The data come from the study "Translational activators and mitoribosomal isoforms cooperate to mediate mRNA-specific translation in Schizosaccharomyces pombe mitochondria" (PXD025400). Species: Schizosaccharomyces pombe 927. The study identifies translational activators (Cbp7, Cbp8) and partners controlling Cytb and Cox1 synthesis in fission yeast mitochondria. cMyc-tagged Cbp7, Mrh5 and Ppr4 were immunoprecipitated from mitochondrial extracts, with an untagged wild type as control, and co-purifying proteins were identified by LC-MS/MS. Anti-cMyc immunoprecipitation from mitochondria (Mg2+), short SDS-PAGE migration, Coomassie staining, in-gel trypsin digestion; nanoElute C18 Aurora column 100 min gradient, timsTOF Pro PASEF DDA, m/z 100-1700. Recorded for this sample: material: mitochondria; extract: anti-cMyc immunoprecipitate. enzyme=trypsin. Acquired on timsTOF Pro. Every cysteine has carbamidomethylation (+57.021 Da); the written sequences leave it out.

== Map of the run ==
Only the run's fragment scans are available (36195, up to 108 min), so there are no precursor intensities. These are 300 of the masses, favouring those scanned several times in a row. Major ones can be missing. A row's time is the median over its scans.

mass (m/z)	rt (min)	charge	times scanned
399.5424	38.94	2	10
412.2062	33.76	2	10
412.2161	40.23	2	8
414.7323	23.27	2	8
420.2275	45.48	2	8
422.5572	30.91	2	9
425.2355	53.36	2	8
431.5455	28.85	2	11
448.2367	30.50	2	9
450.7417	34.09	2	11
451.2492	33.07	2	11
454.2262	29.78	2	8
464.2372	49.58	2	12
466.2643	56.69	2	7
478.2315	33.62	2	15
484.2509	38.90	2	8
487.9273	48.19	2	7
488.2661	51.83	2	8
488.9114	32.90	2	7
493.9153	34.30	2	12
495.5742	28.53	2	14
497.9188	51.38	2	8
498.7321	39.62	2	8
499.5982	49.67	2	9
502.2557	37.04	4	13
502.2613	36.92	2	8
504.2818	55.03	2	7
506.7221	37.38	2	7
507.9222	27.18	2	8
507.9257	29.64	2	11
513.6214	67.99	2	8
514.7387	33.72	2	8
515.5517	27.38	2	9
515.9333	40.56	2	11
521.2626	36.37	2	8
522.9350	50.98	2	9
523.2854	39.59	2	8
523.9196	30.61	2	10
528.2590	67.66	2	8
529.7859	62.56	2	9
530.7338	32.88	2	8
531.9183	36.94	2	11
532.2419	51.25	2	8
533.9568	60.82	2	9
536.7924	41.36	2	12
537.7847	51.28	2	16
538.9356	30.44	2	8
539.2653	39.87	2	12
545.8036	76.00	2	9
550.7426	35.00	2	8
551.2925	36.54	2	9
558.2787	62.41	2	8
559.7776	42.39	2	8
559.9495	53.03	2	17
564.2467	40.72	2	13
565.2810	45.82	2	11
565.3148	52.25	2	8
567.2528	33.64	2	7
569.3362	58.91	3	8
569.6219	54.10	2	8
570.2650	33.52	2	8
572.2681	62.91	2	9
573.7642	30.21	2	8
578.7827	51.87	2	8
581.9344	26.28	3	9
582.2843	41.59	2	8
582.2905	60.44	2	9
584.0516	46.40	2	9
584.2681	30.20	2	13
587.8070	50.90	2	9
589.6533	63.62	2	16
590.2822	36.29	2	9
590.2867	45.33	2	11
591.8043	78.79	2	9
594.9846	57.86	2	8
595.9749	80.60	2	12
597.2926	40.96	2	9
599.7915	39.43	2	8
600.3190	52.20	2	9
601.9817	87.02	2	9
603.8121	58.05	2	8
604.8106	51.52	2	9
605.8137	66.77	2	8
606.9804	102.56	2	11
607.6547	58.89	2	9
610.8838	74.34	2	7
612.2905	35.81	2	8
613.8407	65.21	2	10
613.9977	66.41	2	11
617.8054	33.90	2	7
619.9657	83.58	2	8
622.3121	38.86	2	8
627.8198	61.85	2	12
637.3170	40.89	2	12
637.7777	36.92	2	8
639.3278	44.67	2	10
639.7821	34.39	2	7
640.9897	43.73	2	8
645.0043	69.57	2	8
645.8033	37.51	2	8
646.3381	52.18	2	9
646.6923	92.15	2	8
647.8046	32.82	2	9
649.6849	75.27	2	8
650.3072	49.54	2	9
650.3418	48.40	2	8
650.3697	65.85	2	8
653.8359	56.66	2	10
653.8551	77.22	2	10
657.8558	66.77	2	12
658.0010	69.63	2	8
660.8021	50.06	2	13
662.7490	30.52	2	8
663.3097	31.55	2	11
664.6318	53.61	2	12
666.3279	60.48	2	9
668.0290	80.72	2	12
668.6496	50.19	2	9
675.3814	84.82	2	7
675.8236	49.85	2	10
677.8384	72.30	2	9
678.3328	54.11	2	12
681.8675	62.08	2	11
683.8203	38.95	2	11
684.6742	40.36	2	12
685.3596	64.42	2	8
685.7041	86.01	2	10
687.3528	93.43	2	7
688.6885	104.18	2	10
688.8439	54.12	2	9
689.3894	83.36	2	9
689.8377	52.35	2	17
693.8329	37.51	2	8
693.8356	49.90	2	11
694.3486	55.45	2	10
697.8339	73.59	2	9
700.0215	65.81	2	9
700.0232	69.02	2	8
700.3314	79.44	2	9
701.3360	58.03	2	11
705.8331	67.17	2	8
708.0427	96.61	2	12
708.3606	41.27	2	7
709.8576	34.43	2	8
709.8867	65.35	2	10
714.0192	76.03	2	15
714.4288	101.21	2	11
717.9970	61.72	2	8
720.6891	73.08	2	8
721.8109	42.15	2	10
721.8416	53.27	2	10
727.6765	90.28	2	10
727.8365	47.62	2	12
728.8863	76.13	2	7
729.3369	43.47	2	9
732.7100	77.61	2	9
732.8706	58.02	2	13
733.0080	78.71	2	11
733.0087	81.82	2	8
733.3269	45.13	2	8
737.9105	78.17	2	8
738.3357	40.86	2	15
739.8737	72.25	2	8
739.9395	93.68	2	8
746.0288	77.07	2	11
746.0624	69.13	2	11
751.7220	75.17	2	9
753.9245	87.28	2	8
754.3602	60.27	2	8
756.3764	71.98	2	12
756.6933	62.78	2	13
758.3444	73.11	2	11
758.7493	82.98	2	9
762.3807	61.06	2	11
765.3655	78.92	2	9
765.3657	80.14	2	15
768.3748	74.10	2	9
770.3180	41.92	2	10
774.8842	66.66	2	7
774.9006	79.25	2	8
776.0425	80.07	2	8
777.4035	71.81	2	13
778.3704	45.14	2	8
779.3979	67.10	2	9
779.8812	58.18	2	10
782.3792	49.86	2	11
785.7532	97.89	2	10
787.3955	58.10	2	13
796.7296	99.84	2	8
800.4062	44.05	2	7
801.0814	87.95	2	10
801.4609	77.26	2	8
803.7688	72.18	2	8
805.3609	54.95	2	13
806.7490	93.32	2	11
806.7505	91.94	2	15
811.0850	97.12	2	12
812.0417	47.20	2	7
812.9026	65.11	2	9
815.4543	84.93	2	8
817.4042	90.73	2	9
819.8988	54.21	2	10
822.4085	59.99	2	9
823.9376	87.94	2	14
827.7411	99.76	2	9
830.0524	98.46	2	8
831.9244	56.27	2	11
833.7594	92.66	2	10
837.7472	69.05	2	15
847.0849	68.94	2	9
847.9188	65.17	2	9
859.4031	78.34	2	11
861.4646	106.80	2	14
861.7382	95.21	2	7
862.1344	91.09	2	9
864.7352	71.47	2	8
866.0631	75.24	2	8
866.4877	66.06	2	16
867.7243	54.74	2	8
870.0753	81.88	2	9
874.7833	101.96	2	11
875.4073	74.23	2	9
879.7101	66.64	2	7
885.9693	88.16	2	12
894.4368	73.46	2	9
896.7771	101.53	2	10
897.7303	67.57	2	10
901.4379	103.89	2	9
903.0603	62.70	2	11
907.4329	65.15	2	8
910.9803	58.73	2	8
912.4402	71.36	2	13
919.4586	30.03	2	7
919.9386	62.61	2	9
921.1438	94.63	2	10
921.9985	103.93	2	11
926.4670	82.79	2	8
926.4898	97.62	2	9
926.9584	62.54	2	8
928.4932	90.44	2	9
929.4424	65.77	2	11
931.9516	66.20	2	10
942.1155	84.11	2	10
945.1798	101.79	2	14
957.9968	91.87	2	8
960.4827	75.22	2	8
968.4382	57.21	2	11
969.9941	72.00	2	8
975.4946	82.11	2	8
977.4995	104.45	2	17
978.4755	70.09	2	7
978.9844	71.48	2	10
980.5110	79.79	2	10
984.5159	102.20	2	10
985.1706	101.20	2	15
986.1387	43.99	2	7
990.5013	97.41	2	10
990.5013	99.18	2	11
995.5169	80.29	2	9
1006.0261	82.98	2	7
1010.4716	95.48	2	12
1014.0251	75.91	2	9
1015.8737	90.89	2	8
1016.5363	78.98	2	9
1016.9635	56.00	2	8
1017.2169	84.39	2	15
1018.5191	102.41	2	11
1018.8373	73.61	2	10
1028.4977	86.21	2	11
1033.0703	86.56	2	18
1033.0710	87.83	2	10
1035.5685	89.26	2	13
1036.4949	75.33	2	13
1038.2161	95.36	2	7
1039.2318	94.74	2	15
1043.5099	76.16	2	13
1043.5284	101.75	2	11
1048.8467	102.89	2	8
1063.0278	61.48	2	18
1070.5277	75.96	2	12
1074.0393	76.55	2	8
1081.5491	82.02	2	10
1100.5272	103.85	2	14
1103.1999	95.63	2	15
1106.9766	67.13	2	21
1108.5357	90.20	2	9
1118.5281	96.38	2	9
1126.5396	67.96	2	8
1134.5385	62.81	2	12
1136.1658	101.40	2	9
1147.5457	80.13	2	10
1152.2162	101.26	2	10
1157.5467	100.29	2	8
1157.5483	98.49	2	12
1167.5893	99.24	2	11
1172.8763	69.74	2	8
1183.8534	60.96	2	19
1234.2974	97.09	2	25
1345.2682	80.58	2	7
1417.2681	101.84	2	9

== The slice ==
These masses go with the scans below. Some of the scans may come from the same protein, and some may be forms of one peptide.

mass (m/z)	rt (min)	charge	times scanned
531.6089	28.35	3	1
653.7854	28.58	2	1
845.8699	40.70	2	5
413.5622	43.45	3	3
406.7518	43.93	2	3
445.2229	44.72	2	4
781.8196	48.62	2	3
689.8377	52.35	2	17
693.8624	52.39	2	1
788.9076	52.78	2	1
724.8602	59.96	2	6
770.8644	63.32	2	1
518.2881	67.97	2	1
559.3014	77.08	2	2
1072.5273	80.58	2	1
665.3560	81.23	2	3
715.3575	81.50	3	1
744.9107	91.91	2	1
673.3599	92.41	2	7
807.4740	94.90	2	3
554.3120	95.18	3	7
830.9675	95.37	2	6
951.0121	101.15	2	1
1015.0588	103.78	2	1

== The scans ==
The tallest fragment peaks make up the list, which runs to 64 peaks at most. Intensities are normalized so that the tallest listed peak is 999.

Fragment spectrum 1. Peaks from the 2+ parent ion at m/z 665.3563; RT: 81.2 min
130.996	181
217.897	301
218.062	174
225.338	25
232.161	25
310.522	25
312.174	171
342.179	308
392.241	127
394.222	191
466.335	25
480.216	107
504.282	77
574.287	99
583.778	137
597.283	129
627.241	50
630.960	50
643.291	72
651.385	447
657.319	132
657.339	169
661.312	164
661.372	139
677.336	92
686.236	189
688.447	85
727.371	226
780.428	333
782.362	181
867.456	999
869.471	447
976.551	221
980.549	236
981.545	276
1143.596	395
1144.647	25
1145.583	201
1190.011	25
Proposed peptides:
- SVYLSELYSLR | 0.99
Protein: Probable NADH-ubiquinone oxidoreductase C3A11.07, mitochondrial (SPAC3A11.07, O14121)
Assigned peaks: y5 (651.385); y6 +E (780.428); y7 +S (867.456); y8 +L (980.549); y9 +Y (1143.596); b6-H2O (661.312); y8 M+1 (981.545)

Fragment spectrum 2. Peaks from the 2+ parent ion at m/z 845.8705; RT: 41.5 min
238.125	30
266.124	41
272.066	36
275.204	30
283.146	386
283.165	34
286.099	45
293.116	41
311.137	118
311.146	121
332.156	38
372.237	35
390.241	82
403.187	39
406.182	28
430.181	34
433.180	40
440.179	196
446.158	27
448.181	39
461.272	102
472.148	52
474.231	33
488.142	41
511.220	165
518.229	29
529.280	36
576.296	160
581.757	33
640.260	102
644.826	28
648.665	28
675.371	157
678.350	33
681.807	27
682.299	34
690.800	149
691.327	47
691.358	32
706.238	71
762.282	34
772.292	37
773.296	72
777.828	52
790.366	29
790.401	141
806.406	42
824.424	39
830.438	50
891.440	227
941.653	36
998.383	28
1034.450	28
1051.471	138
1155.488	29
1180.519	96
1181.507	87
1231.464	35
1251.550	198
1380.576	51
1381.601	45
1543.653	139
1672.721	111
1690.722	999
Proposed peptides:
- FYEAECTDVDADKK | 0.99
Protein: Probable NADH-ubiquinone oxidoreductase C3A11.07, mitochondrial (SPAC3A11.07, O14121)
Assigned peaks: y2 +KK (275.204); y3 +D (390.241); y4 +A (461.272); y5 +D (576.296); y6 +V (675.371); y7 +D (790.401); y8 +T (891.440); y9 +C (1051.471); y10 +E (1180.519); y11 +A (1251.550); y12 +E (1380.576); y12(2+) (690.800); y13 +Y (1543.653); b2 +FY (311.137); b3 +E (440.179); b4 +A (511.220); b5 +E (640.260); y9-NH3 (1034.450); y10-H2O(2+) (581.757); y12-H2O(2+) (681.807); y12-NH3(2+) (682.299); a2 (283.146); prec (1690.722)

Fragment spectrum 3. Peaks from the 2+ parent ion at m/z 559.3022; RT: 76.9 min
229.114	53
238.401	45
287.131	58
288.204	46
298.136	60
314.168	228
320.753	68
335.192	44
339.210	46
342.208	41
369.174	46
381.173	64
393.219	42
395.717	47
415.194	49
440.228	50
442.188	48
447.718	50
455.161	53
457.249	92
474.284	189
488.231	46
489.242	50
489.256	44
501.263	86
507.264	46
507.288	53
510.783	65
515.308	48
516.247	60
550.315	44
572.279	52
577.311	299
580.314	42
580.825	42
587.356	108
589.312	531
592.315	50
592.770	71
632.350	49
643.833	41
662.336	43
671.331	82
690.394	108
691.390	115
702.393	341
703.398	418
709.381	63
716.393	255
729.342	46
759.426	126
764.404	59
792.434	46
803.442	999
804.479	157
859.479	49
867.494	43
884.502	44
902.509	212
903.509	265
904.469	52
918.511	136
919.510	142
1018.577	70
Proposed peptides:
- TNVTLDWIR | 0.99
Protein: Probable NADH-ubiquinone oxidoreductase C3A11.07, mitochondrial (SPAC3A11.07, O14121)
Assigned peaks: y2 +IR (288.204); y3 +W (474.284); y4 +D (589.312); y5 +L (702.393); y6 +T (803.442); y7 +V (902.509); y4-NH3 (572.279); y6-H2O(2+) (393.219); y7-H2O (884.502); b3-NH3 (298.136); TLDW internal (516.247)

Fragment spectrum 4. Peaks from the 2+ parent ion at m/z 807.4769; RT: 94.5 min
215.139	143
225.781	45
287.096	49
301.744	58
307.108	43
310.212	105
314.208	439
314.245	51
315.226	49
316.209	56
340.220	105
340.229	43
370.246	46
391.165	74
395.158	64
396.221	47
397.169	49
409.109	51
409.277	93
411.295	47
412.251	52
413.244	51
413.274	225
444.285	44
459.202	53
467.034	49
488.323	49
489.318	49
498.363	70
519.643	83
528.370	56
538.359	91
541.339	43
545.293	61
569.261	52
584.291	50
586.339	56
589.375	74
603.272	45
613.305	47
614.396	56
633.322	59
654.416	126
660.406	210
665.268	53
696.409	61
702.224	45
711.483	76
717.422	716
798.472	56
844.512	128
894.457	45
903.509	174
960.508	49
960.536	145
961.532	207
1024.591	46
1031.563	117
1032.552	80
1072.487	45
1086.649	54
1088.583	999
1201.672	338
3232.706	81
Proposed peptides:
- TLVVLGAGWGATSILR | 0.99
Protein: Probable NADH-ubiquinone oxidoreductase C3A11.07, mitochondrial (SPAC3A11.07, O14121)
Assigned peaks: y4 (488.323); y5 +T (589.375); y6 +A (660.406); y7 +G (717.422); y8 +W (903.509); y9 +G (960.536); y10 +A (1031.563); y11 +G (1088.583); y12 +L (1201.672); b2 +TL (215.139); b3 +V (314.208); b4 +V (413.274); b7 +LGA (654.416); prec-H2O(2+) (798.472)

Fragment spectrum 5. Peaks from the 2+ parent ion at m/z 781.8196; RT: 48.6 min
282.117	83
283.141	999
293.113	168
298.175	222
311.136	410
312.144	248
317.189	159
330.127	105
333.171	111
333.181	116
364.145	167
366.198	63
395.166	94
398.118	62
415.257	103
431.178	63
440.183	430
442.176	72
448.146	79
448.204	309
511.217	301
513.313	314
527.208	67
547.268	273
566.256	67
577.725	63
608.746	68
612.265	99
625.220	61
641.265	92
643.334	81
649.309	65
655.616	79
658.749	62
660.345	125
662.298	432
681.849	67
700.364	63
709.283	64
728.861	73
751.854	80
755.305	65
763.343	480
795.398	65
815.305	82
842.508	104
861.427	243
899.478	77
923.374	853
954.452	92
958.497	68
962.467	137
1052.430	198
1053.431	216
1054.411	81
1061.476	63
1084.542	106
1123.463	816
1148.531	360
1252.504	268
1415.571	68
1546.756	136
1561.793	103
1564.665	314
Compared with scan 2, the neutral mass is about 128.10 Da lighter. The peaks in common include scan 2's b2, b3 and b4. Shifted by that mass: scan 2's y5 to 448.204 (y4 here), y6 to 547.268 (y5 here), y7 to 662.298 (y6 here), y8 to 763.343 (y7 here), y9 to 923.374 (y8 here).
Proposed peptides:
- FYEAECTDVDADK | 0.99
Protein: Probable NADH-ubiquinone oxidoreductase C3A11.07, mitochondrial (SPAC3A11.07, O14121)
Assigned peaks: y3 +ADK (333.181); y4 +D (448.204); y5 +V (547.268); y6 +D (662.298); y7 +T (763.343); y8 +C (923.374); y9 +E (1052.430); y10 +A (1123.463); y11 +E (1252.504); y12 +Y (1415.571); b2 +FY (311.136); b3 +E (440.183); b4 +A (511.217); y4-NH3 (431.178); a2 (283.141); YE internal (293.113); y9 M+1 (1053.431)

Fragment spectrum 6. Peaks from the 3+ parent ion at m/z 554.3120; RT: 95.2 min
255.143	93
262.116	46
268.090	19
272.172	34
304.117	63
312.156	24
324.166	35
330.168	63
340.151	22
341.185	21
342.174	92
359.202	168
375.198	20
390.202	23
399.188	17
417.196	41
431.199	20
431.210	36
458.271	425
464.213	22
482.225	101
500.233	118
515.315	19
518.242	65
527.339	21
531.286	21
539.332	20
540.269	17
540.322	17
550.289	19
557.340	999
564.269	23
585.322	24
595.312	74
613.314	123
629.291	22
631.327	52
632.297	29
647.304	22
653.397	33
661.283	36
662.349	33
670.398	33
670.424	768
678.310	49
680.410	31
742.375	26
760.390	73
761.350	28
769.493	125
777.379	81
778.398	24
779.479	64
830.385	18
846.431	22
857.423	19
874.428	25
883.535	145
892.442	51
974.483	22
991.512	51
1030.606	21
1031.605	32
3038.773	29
Proposed peptides:
- TIDTSLFNVIVVSPR | 0.99
Protein: Probable NADH-ubiquinone oxidoreductase C3A11.07, mitochondrial (SPAC3A11.07, O14121)
Assigned peaks: y2 +PR (272.172); y3 +S (359.202); y4 +V (458.271); y5 +V (557.340); y6 +I (670.424); y7 +V (769.493); y8 +N (883.535); y9 +F (1030.606); b3 +TID (330.168); b4 +T (431.210); b5 +S (518.242); b6 +L (631.327); b7 +F (778.398); b8 +N (892.442); b9 +V (991.512); y2-NH3 (255.143); y3-NH3 (342.174); y5-H2O (539.332); y5-NH3 (540.322); y6-NH3 (653.397); b3-H2O (312.156); b5-H2O (500.233); b6-H2O (613.314); b7-H2O (760.390); b8-H2O (874.428); b9-NH3 (974.483); FN internal (262.116); IDTS internal (417.196)

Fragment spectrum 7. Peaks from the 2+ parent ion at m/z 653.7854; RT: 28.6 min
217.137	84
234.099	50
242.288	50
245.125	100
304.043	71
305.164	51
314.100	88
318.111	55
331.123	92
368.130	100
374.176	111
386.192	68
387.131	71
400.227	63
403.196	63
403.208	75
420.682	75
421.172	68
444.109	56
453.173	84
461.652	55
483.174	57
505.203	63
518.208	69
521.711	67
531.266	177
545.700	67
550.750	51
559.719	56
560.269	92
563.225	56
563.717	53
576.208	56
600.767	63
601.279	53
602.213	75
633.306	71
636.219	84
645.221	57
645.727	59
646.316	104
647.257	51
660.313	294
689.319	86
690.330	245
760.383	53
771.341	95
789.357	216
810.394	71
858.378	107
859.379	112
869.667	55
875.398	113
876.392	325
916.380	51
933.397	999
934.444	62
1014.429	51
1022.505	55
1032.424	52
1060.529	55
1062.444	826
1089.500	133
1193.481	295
Proposed peptides:
- LMEGSEEQNNR | 0.99
Protein: Probable NADH-ubiquinone oxidoreductase C3A11.07, mitochondrial (SPAC3A11.07, O14121)
Assigned peaks: y3 +NNR (403.208); y4 +Q (531.266); y5 +E (660.313); y6 +E (789.357); y7 +S (876.392); y8 +G (933.397); y9 +E (1062.444); y10 +M (1193.481); b3 +LME (374.176); y6-H2O (771.341); y7-H2O (858.378); y8-NH3 (916.380); a2 (217.137); MEG internal (318.111); y7-H2O M+1 (859.379)

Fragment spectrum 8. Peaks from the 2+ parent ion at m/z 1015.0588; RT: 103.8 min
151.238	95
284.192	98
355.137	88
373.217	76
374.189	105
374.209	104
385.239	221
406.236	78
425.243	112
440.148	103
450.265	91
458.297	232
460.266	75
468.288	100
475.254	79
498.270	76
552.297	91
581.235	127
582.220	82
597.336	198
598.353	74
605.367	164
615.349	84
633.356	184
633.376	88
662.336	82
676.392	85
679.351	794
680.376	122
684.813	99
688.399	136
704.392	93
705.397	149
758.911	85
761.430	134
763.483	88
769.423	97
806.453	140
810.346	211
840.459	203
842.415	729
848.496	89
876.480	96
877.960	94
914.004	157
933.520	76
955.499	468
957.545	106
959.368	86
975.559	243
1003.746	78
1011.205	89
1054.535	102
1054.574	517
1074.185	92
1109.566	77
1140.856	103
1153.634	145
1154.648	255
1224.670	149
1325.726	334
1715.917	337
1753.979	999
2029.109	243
Proposed peptides:
- TTLGLFATAVVLYGANVYR | 0.99
Protein: Probable NADH-ubiquinone oxidoreductase C3A11.07, mitochondrial (SPAC3A11.07, O14121)
Assigned peaks: y6 (679.351); y7 +Y (842.415); y8 +L (955.499); y9 +V (1054.574); y10 +V (1153.634); y11 +A (1224.670); y12 +T (1325.726); y17(2+) (914.004); b6 (633.356); b7 +A (704.392); b9 +TA (876.480); b10 +V (975.559); y6-NH3 (662.336); b5-H2O (468.288); b6-H2O (615.349); b10-H2O (957.545); a6 (605.367); prec (2029.109)

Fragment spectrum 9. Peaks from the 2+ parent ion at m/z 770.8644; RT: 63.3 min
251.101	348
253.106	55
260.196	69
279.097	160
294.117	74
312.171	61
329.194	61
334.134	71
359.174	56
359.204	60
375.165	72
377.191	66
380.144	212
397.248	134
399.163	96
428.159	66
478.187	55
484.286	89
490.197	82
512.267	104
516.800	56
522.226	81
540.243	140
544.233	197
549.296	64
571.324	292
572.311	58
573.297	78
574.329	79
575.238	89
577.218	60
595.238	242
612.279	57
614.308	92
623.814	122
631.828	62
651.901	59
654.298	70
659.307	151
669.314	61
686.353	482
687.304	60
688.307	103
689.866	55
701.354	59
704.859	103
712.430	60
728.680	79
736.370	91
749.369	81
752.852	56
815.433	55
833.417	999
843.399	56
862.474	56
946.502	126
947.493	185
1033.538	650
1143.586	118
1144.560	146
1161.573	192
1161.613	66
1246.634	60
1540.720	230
Proposed peptides:
- DYTQSLFDSSHIK | 0.99
Protein: Probable NADH-ubiquinone oxidoreductase C3A11.07, mitochondrial (SPAC3A11.07, O14121)
Assigned peaks: y2 +IK (260.196); y3 +H (397.248); y4 +S (484.286); y5 +S (571.324); y6 +D (686.353); y7 +F (833.417); y8 +L (946.502); y9 +S (1033.538); y10 +Q (1161.573); y11(2+) +T (631.828); b2 +DY (279.097); b3 +T (380.144); b5 +QS (595.238); y6-NH3 (669.314); y10-H2O (1143.586); y10-NH3 (1144.560); b4-H2O (490.197); b5-H2O (577.218); a2 (251.101)

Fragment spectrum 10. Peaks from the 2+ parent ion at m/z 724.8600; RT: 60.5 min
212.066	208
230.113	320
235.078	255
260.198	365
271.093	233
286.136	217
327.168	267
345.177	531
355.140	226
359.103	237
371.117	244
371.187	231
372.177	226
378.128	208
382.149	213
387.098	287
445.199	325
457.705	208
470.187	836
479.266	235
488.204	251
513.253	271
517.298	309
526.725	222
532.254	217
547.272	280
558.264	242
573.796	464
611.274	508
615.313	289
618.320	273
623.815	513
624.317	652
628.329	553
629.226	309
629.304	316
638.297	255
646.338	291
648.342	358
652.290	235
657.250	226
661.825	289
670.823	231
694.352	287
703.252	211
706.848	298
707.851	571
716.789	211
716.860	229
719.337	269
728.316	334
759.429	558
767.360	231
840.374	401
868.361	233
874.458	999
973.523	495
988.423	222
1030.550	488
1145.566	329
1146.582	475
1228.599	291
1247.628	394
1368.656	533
Proposed peptides:
- TTTDGVDLEQEIK | 0.99
Protein: Probable NADH-ubiquinone oxidoreductase C3A11.07, mitochondrial (SPAC3A11.07, O14121)
Assigned peaks: y2 +IK (260.198); y4 +QE (517.298); y5 +E (646.338); y6 +L (759.429); y7 +D (874.458); y8 +V (973.523); y9 +G (1030.550); y10 +D (1145.566); y11(2+) +T (623.815); y5-H2O (628.329); y5-NH3 (629.304); y11-H2O (1228.599); b3-H2O (286.136); y11(2+) M+1 (624.317)

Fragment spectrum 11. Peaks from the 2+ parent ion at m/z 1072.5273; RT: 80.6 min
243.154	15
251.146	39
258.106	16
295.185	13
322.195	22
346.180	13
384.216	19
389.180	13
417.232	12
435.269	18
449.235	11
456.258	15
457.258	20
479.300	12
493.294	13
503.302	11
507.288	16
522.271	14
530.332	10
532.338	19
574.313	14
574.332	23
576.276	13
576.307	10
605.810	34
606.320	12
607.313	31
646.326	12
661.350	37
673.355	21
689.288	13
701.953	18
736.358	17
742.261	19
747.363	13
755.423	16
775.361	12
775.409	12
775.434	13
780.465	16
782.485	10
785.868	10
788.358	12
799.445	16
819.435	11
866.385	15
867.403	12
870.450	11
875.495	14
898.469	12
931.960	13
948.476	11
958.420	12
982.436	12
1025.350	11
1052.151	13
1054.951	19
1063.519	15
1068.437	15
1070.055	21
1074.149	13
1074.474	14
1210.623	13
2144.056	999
Proposed peptides:
- HIALGDEMDSSTLISLANEK | 0.90
Protein: Probable NADH-ubiquinone oxidoreductase C3A11.07, mitochondrial (SPAC3A11.07, O14121)
Assigned peaks: y5 (574.313); y6 +S (661.350); b2 +HI (251.146); b4 +AL (435.269); b6 +GD (607.313); b7 +E (736.358); b8 +M (867.403); b9 +D (982.436); b15(2+) (785.868); prec-H2O(2+) (1063.519)

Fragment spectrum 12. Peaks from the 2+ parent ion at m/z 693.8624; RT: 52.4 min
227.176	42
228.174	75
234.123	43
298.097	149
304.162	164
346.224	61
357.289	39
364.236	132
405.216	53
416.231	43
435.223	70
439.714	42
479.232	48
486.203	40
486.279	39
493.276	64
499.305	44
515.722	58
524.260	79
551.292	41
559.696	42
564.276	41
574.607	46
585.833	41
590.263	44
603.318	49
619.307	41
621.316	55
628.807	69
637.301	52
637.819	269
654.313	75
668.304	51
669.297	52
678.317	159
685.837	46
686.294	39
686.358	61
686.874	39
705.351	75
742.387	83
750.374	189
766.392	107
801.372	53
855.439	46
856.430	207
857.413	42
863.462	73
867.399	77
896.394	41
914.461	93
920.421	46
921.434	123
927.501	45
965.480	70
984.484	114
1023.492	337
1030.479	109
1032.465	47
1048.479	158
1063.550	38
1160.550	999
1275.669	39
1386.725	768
Proposed peptides:
- ILHCLEQAQFK | 0.99
Protein: Probable NADH-ubiquinone oxidoreductase C3A11.07, mitochondrial (SPAC3A11.07, O14121)
Assigned peaks: y4 (493.276); y6 +EQ (750.374); y7 +L (863.462); y8 +C (1023.492); y9 +H (1160.550); b2 +IL (227.176); b3 +H (364.236); b4 +C (524.260); b6 +LE (766.392); b8 +QA (965.480); y3-NH3 (405.216); y10-NH3(2+) (628.807); b3-H2O (346.224); prec (1386.725)

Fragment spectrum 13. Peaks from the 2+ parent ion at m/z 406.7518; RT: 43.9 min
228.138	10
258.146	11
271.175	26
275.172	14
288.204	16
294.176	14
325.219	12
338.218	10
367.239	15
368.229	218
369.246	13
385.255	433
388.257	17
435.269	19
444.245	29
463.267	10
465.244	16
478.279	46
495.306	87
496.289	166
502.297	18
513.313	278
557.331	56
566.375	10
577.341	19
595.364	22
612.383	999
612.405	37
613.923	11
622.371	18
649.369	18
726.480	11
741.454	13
Proposed peptides:
- SIVQPIR | 0.99
Protein: Probable NADH-ubiquinone oxidoreductase C3A11.07, mitochondrial (SPAC3A11.07, O14121)
Assigned peaks: y2 +IR (288.204); y3 +P (385.255); y4 +Q (513.313); y5 +V (612.383); y2-NH3 (271.175); y3-NH3 (368.229); y4-H2O (495.306); y4-NH3 (496.289); y5-NH3 (595.364)

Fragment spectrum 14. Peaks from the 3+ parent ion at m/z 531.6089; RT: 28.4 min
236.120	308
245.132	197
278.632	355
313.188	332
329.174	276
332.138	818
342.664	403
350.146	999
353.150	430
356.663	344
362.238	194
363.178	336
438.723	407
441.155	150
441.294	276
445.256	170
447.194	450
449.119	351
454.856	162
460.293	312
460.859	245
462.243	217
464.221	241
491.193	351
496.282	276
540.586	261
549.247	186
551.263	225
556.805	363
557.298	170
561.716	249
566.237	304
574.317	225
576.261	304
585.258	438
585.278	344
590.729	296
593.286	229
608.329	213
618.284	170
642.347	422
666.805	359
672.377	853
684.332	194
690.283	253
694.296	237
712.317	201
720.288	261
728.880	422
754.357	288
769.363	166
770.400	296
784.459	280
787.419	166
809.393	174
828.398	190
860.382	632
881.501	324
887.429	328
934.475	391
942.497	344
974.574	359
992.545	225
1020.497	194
Proposed peptides:
- HPDPHQPLPDPSKK | 0.90
Protein: Probable NADH-ubiquinone oxidoreductase C3A11.07, mitochondrial (SPAC3A11.07, O14121)
Assigned peaks: y3 +SKK (362.238); y5 +DP (574.317); y7 +LP (784.459); y8 +P (881.501); b3 +HPD (350.146); b4 +P (447.194); b6 +HQ (712.317); b6(2+) (356.663); y5-NH3 (557.298); y9-NH3 (992.545); y9-H2O(2+) (496.282); b3-H2O (332.138); b5-H2O (566.237); b6-H2O (694.296); PSK internal (313.188); PHQ internal (363.178)

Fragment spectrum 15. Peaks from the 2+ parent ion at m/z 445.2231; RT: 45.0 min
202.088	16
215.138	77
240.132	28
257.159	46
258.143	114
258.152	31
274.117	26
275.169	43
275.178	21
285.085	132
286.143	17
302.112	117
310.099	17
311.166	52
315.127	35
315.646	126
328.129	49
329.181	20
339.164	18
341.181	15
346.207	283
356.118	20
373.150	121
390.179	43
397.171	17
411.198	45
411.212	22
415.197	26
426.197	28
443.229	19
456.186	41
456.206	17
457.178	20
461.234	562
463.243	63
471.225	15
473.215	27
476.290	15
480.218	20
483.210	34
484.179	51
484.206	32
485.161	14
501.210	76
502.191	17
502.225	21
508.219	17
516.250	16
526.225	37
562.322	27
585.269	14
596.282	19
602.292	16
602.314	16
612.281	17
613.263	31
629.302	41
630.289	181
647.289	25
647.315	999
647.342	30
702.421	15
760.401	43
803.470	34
Proposed peptides:
- EIWDAQK | 0.99
Protein: Probable NADH-ubiquinone oxidoreductase C3A11.07, mitochondrial (SPAC3A11.07, O14121)
Assigned peaks: y2 +QK (275.169); y3 +A (346.207); y4 +D (461.234); y5 +W (647.315); y6 +I (760.401); y2-H2O (257.159); y2-NH3 (258.143); y3-NH3 (329.181); y4-H2O (443.229); y5-H2O (629.302); y5-NH3 (630.289); y5-NH3(2+) (315.646); b3-H2O (411.198); b4-H2O (526.225); a2 (215.138); WD-CO internal (274.117); WD internal (302.112); DAQ internal (315.127); WDA internal (373.150); IWD internal (415.197); WDAQ internal (501.210)

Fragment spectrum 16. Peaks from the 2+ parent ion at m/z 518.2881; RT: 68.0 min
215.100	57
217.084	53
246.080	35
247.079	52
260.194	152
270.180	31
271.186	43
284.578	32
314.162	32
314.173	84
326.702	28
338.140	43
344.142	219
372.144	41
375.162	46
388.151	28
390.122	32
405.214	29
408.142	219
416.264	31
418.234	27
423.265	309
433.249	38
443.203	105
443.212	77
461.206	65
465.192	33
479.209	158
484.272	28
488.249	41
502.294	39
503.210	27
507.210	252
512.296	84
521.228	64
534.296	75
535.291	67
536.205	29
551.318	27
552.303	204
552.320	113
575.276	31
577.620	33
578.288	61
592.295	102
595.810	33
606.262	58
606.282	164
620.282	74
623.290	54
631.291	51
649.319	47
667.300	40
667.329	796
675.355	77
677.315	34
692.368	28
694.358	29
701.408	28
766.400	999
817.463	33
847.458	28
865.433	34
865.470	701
Proposed peptides:
- GLVVDEYLK | 0.99
Protein: Probable NADH-ubiquinone oxidoreductase C3A11.07, mitochondrial (SPAC3A11.07, O14121)
Assigned peaks: y2 +LK (260.194); y3 +Y (423.265); y4 +E (552.303); y5 +D (667.329); y6 +V (766.400); y7 +V (865.470); b3 +GLV (270.180); b5 +VD (484.272); y4-H2O (534.296); y5-H2O (649.319); y7-H2O (847.458); VD internal (215.100); VVD internal (314.173); VDE internal (344.142); DEY internal (408.142); VVDE internal (443.212); VDEY internal (507.210); DEYL internal (521.228)

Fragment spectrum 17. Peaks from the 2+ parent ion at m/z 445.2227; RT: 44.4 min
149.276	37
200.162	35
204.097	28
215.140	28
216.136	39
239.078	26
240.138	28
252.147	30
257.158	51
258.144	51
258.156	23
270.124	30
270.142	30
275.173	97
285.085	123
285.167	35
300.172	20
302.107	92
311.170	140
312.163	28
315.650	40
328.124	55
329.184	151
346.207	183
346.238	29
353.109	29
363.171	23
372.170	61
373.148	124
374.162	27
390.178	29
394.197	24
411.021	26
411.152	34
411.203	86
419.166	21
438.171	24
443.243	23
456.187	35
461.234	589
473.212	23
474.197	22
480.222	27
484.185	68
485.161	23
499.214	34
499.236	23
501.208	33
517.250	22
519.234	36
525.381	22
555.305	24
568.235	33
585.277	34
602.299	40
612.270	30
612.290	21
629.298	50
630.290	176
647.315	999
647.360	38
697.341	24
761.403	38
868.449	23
The same precursor as scan 15. Shared peaks include scan 15's y2, y3, y4 and y5.
Proposed peptides:
- EIWDAQK | 0.99
Protein: Probable NADH-ubiquinone oxidoreductase C3A11.07, mitochondrial (SPAC3A11.07, O14121)
Assigned peaks: y2 +QK (275.173); y3 +A (346.207); y4 +D (461.234); y5 +W (647.315); y2-NH3 (258.144); y3-NH3 (329.184); y5-H2O (629.298); y5-NH3 (630.290); y5-NH3(2+) (315.650); b3-H2O (411.203); a2 (215.140); IW internal (300.172); WDA internal (373.148); WDAQ internal (501.208)

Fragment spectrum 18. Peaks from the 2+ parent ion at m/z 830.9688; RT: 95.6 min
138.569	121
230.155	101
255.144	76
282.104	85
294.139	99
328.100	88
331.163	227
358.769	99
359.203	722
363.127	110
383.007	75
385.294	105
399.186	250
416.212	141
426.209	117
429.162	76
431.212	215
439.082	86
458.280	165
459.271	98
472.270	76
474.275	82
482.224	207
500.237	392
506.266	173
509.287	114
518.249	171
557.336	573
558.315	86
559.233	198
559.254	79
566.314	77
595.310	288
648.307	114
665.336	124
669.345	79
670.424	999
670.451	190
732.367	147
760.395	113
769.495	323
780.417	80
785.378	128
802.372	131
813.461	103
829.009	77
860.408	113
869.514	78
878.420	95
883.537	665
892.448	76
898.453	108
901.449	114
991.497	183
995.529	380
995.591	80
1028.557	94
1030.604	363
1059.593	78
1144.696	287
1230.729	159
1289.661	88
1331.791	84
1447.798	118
Same neutral mass as scan 6, in a different charge state and at about the same time. Recurring here: that scan's b9, y3, y4, y5, y6, y7, y8 and y9.
Proposed peptides:
- TIDTSLFNVIVVSPR | 0.99
Protein: Probable NADH-ubiquinone oxidoreductase C3A11.07, mitochondrial (SPAC3A11.07, O14121)
Assigned peaks: y3 +SPR (359.203); y4 +V (458.280); y5 +V (557.336); y6 +I (670.424); y7 +V (769.495); y8 +N (883.537); y9 +F (1030.604); y11 +SL (1230.729); y12 +T (1331.791); b4 (431.212); b5 +S (518.249); b8 +LFN (892.448); b9 +V (991.497); y2-NH3 (255.144); b5-H2O (500.237); b7-H2O (760.395); LFNV internal (474.275)

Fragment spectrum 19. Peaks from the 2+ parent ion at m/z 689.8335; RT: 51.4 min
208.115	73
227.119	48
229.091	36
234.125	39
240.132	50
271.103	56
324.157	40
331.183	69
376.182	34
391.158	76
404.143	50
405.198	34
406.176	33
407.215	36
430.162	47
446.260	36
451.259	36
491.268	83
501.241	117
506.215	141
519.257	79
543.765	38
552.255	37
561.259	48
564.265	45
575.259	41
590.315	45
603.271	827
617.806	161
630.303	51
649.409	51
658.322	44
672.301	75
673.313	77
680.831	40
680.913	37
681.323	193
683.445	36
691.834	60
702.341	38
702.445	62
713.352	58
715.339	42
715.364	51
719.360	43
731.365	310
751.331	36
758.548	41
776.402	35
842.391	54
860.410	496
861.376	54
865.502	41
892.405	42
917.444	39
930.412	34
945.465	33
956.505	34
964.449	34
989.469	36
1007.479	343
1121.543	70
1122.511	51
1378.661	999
Proposed peptides:
- GSLNFEKPSEDR | 0.99
Protein: Probable NADH-ubiquinone oxidoreductase C3A11.07, mitochondrial (SPAC3A11.07, O14121)
Assigned peaks: y4 (506.215); y5 +P (603.271); y6 +K (731.365); y7 +E (860.410); y8 +F (1007.479); y9 +N (1121.543); y9(2+) (561.259); y10(2+) +L (617.806); b5 (519.257); b7 +EK (776.402); y6-H2O (713.352); y7-H2O (842.391); y8-H2O (989.469); y9-H2O(2+) (552.255); b3-H2O (240.132); b5-H2O (501.241); prec-H2O(2+) (680.831); prec-NH3(2+) (681.323); prec (1378.661); NFE internal (391.158)

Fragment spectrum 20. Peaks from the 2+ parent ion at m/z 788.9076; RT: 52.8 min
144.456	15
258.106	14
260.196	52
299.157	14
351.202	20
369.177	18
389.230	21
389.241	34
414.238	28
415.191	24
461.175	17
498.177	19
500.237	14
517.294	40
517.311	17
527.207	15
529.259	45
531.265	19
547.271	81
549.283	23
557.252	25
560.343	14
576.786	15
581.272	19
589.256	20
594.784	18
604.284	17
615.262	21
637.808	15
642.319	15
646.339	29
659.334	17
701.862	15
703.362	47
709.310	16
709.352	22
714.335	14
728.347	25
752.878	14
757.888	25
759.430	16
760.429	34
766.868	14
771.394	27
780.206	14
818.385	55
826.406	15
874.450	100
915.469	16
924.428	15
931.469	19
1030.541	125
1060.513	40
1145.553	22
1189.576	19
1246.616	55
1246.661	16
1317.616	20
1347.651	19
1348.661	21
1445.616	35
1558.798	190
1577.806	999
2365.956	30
Relative to scan 10, this peptide measures about 128.10 Da heavier. Shared peaks include that scan's y2, y4, y5, y6, y7, y9 and y10.
Proposed peptides:
- KTTTDGVDLEQEIK | 0.99
Protein: Probable NADH-ubiquinone oxidoreductase C3A11.07, mitochondrial (SPAC3A11.07, O14121)
Assigned peaks: y2 +IK (260.196); y3 +E (389.241); y4 +Q (517.294); y5 +E (646.339); y6 +L (759.430); y7 +D (874.450); y9 +GV (1030.541); y10 +D (1145.553); y11 +T (1246.616); y12 +T (1347.651); b5 (547.271); b6 +G (604.284); b7 +V (703.362); b8 +D (818.385); b9 +L (931.469); b10 +E (1060.513); b11(2+) +Q (594.784); b12 +E (1317.616); b4-H2O (414.238); b5-H2O (529.259); LEQE internal (500.237); y12 M+1 (1348.661)

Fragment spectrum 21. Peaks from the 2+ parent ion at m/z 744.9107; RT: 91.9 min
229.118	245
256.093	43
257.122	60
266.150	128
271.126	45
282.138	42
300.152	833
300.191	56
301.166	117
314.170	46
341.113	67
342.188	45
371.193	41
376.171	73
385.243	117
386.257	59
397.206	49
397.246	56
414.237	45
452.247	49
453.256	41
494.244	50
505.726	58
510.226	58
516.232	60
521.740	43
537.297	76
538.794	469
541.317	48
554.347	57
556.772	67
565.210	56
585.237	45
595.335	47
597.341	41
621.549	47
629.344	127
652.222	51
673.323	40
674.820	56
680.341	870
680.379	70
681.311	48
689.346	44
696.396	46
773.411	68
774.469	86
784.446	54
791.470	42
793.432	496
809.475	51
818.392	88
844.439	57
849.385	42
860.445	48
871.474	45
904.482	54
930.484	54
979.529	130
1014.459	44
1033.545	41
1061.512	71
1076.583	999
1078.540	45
Proposed peptides:
- VEALPSVLPMFSAK | 0.99
Protein: Probable NADH-ubiquinone oxidoreductase C3A11.07, mitochondrial (SPAC3A11.07, O14121)
Assigned peaks: y4 (452.247); y6 +PM (680.341); y7 +L (793.432); y9 +SV (979.529); y10 +P (1076.583); y10(2+) (538.794); y11(2+) +L (595.335); b2 +VE (229.118); b3 +A (300.152); b7 (696.396); b8 +L (809.475); b8-H2O (791.470); SVL internal (300.191); EAL internal (314.170); PMF internal (376.171); LPSV internal (397.246)

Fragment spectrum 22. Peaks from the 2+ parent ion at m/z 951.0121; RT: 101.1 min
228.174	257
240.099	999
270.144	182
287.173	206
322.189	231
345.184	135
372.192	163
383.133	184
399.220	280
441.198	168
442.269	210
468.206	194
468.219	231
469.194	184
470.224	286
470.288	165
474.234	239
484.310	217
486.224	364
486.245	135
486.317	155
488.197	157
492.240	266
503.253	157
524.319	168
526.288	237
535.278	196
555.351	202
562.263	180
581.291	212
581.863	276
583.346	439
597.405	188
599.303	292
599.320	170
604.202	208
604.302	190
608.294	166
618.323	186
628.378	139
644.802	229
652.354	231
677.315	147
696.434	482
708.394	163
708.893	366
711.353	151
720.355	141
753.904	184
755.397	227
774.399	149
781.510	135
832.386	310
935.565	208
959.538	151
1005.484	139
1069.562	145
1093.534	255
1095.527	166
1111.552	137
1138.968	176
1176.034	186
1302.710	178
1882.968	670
Proposed peptides:
- QEEVIPYGLLVWAGGNR | 0.30
- another sequence or form | 0.70
Protein: Probable NADH-ubiquinone oxidoreductase C3A11.07, mitochondrial (SPAC3A11.07, O14121), if the peptide is right
Assigned peaks: y5 (474.234); y12 (1302.710); y13(2+) +I (708.394); b4 (486.224); b5 +I (599.303); b2-H2O (240.099); b4-H2O (468.206); b4-NH3 (469.194); b5-H2O (581.291)

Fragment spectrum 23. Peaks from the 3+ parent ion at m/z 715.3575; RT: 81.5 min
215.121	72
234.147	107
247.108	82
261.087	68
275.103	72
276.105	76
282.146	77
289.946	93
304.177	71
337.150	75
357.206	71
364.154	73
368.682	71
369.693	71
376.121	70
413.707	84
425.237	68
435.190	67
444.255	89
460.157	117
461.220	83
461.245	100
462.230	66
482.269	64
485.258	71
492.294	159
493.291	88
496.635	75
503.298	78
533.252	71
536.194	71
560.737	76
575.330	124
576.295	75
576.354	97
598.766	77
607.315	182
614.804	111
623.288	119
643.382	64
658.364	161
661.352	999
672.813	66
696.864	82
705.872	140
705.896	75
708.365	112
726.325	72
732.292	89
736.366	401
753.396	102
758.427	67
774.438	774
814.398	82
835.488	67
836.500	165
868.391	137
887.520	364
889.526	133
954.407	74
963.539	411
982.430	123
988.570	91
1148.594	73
Same neutral mass as scan 11, at another charge. Recurring here: that scan's b6, b7, b9 and y6.
Proposed peptides:
- HIALGDEMDSSTLISLANEK | 0.90
Protein: Probable NADH-ubiquinone oxidoreductase C3A11.07, mitochondrial (SPAC3A11.07, O14121)
Assigned peaks: y6 (661.352); y7 +I (774.438); y8 +L (887.520); y8(2+) (444.255); y9 +T (988.570); b5 (492.294); b6 +D (607.315); b7 +E (736.366); b7(2+) (368.682); b9 +MD (982.430); b3-H2O (304.177); a7 (708.365)

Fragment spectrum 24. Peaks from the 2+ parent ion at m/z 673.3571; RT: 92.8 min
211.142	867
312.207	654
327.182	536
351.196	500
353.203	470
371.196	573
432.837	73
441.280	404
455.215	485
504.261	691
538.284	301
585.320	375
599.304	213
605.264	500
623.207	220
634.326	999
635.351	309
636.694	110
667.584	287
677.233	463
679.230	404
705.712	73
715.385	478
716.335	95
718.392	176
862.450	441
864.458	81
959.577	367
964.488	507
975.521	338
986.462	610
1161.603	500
Proposed peptides:
- AIADIEVPWFGK | 0.90
Protein: Probable NADH-ubiquinone oxidoreductase C3A11.07, mitochondrial (SPAC3A11.07, O14121)
Assigned peaks: y3 +FGK (351.196); y5 +PW (634.326); y7 +EV (862.450); y8 +I (975.521); y10 +AD (1161.603); b4 (371.196)

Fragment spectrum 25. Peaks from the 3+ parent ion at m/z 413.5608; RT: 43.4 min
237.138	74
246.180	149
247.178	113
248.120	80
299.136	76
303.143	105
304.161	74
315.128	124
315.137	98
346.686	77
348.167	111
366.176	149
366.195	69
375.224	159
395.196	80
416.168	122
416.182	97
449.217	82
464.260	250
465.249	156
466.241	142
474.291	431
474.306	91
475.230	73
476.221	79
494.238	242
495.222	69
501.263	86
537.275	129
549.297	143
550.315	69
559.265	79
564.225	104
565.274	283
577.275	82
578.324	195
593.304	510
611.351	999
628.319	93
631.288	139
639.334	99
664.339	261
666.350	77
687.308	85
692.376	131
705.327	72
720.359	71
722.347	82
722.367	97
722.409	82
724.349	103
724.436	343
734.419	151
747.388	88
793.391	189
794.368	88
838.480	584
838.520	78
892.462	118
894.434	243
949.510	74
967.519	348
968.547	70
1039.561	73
Proposed peptides:
- VTAENIHVEVK | 0.99
Protein: Probable NADH-ubiquinone oxidoreductase C3A11.07, mitochondrial (SPAC3A11.07, O14121)
Assigned peaks: y2 +VK (246.180); y3 +E (375.224); y4 +V (474.291); y5 +H (611.351); y6 +I (724.436); y7 +N (838.480); y8 +E (967.519); y8-H2O (949.510); AEN internal (315.128); HVE-H2O internal (348.167); HVE internal (366.176); NIHV internal (464.260); ENIH internal (494.238)

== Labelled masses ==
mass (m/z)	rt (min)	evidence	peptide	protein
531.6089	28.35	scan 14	HPDPHQPLPDPSKK	SPAC3A11.07
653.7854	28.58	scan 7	LMEGSEEQNNR	SPAC3A11.07
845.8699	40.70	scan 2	FYEAECTDVDADKK	SPAC3A11.07
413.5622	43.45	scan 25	VTAENIHVEVK	SPAC3A11.07
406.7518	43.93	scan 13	SIVQPIR	SPAC3A11.07
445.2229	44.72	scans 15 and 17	EIWDAQK	SPAC3A11.07
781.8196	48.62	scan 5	FYEAECTDVDADK	SPAC3A11.07
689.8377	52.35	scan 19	GSLNFEKPSEDR	SPAC3A11.07
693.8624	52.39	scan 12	ILHCLEQAQFK	SPAC3A11.07
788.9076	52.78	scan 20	KTTTDGVDLEQEIK	SPAC3A11.07
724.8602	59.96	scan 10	TTTDGVDLEQEIK	SPAC3A11.07
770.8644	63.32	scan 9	DYTQSLFDSSHIK	SPAC3A11.07
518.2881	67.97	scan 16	GLVVDEYLK	SPAC3A11.07
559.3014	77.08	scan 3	TNVTLDWIR	SPAC3A11.07
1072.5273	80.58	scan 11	HIALGDEMDSSTLISLANEK	SPAC3A11.07
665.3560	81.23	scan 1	SVYLSELYSLR	SPAC3A11.07
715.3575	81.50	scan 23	HIALGDEMDSSTLISLANEK	SPAC3A11.07
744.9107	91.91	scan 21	VEALPSVLPMFSAK	SPAC3A11.07
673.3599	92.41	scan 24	AIADIEVPWFGK	SPAC3A11.07
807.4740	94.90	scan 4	TLVVLGAGWGATSILR	SPAC3A11.07
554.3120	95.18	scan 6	TIDTSLFNVIVVSPR	SPAC3A11.07
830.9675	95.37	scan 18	TIDTSLFNVIVVSPR	SPAC3A11.07
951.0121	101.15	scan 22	QEEVIPYGLLVWAGGNR (only a guess)	SPAC3A11.07, if the peptide is right
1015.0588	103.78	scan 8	TTLGLFATAVVLYGANVYR	SPAC3A11.07

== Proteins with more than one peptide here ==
- Scans 1, 2, 3, 4, 5, 6, 7, 8, 9, 10, 11, 12, 13, 14, 15, 16, 17, 18, 19, 20, 21, 23, 24 and 25: 21 peptides of Probable NADH-ubiquinone oxidoreductase C3A11.07, mitochondrial (SPAC3A11.07, O14121). These scans cover residues 58-76, 79-123, 144-150, 162-175, 181-194, 223-229, 234-244, 297-310, 313-325, 335-345, 376-386, 388-396, 436-467, 493-504, 519-529 and 532-540 of its 551 residues. Scan 22 may belong here too.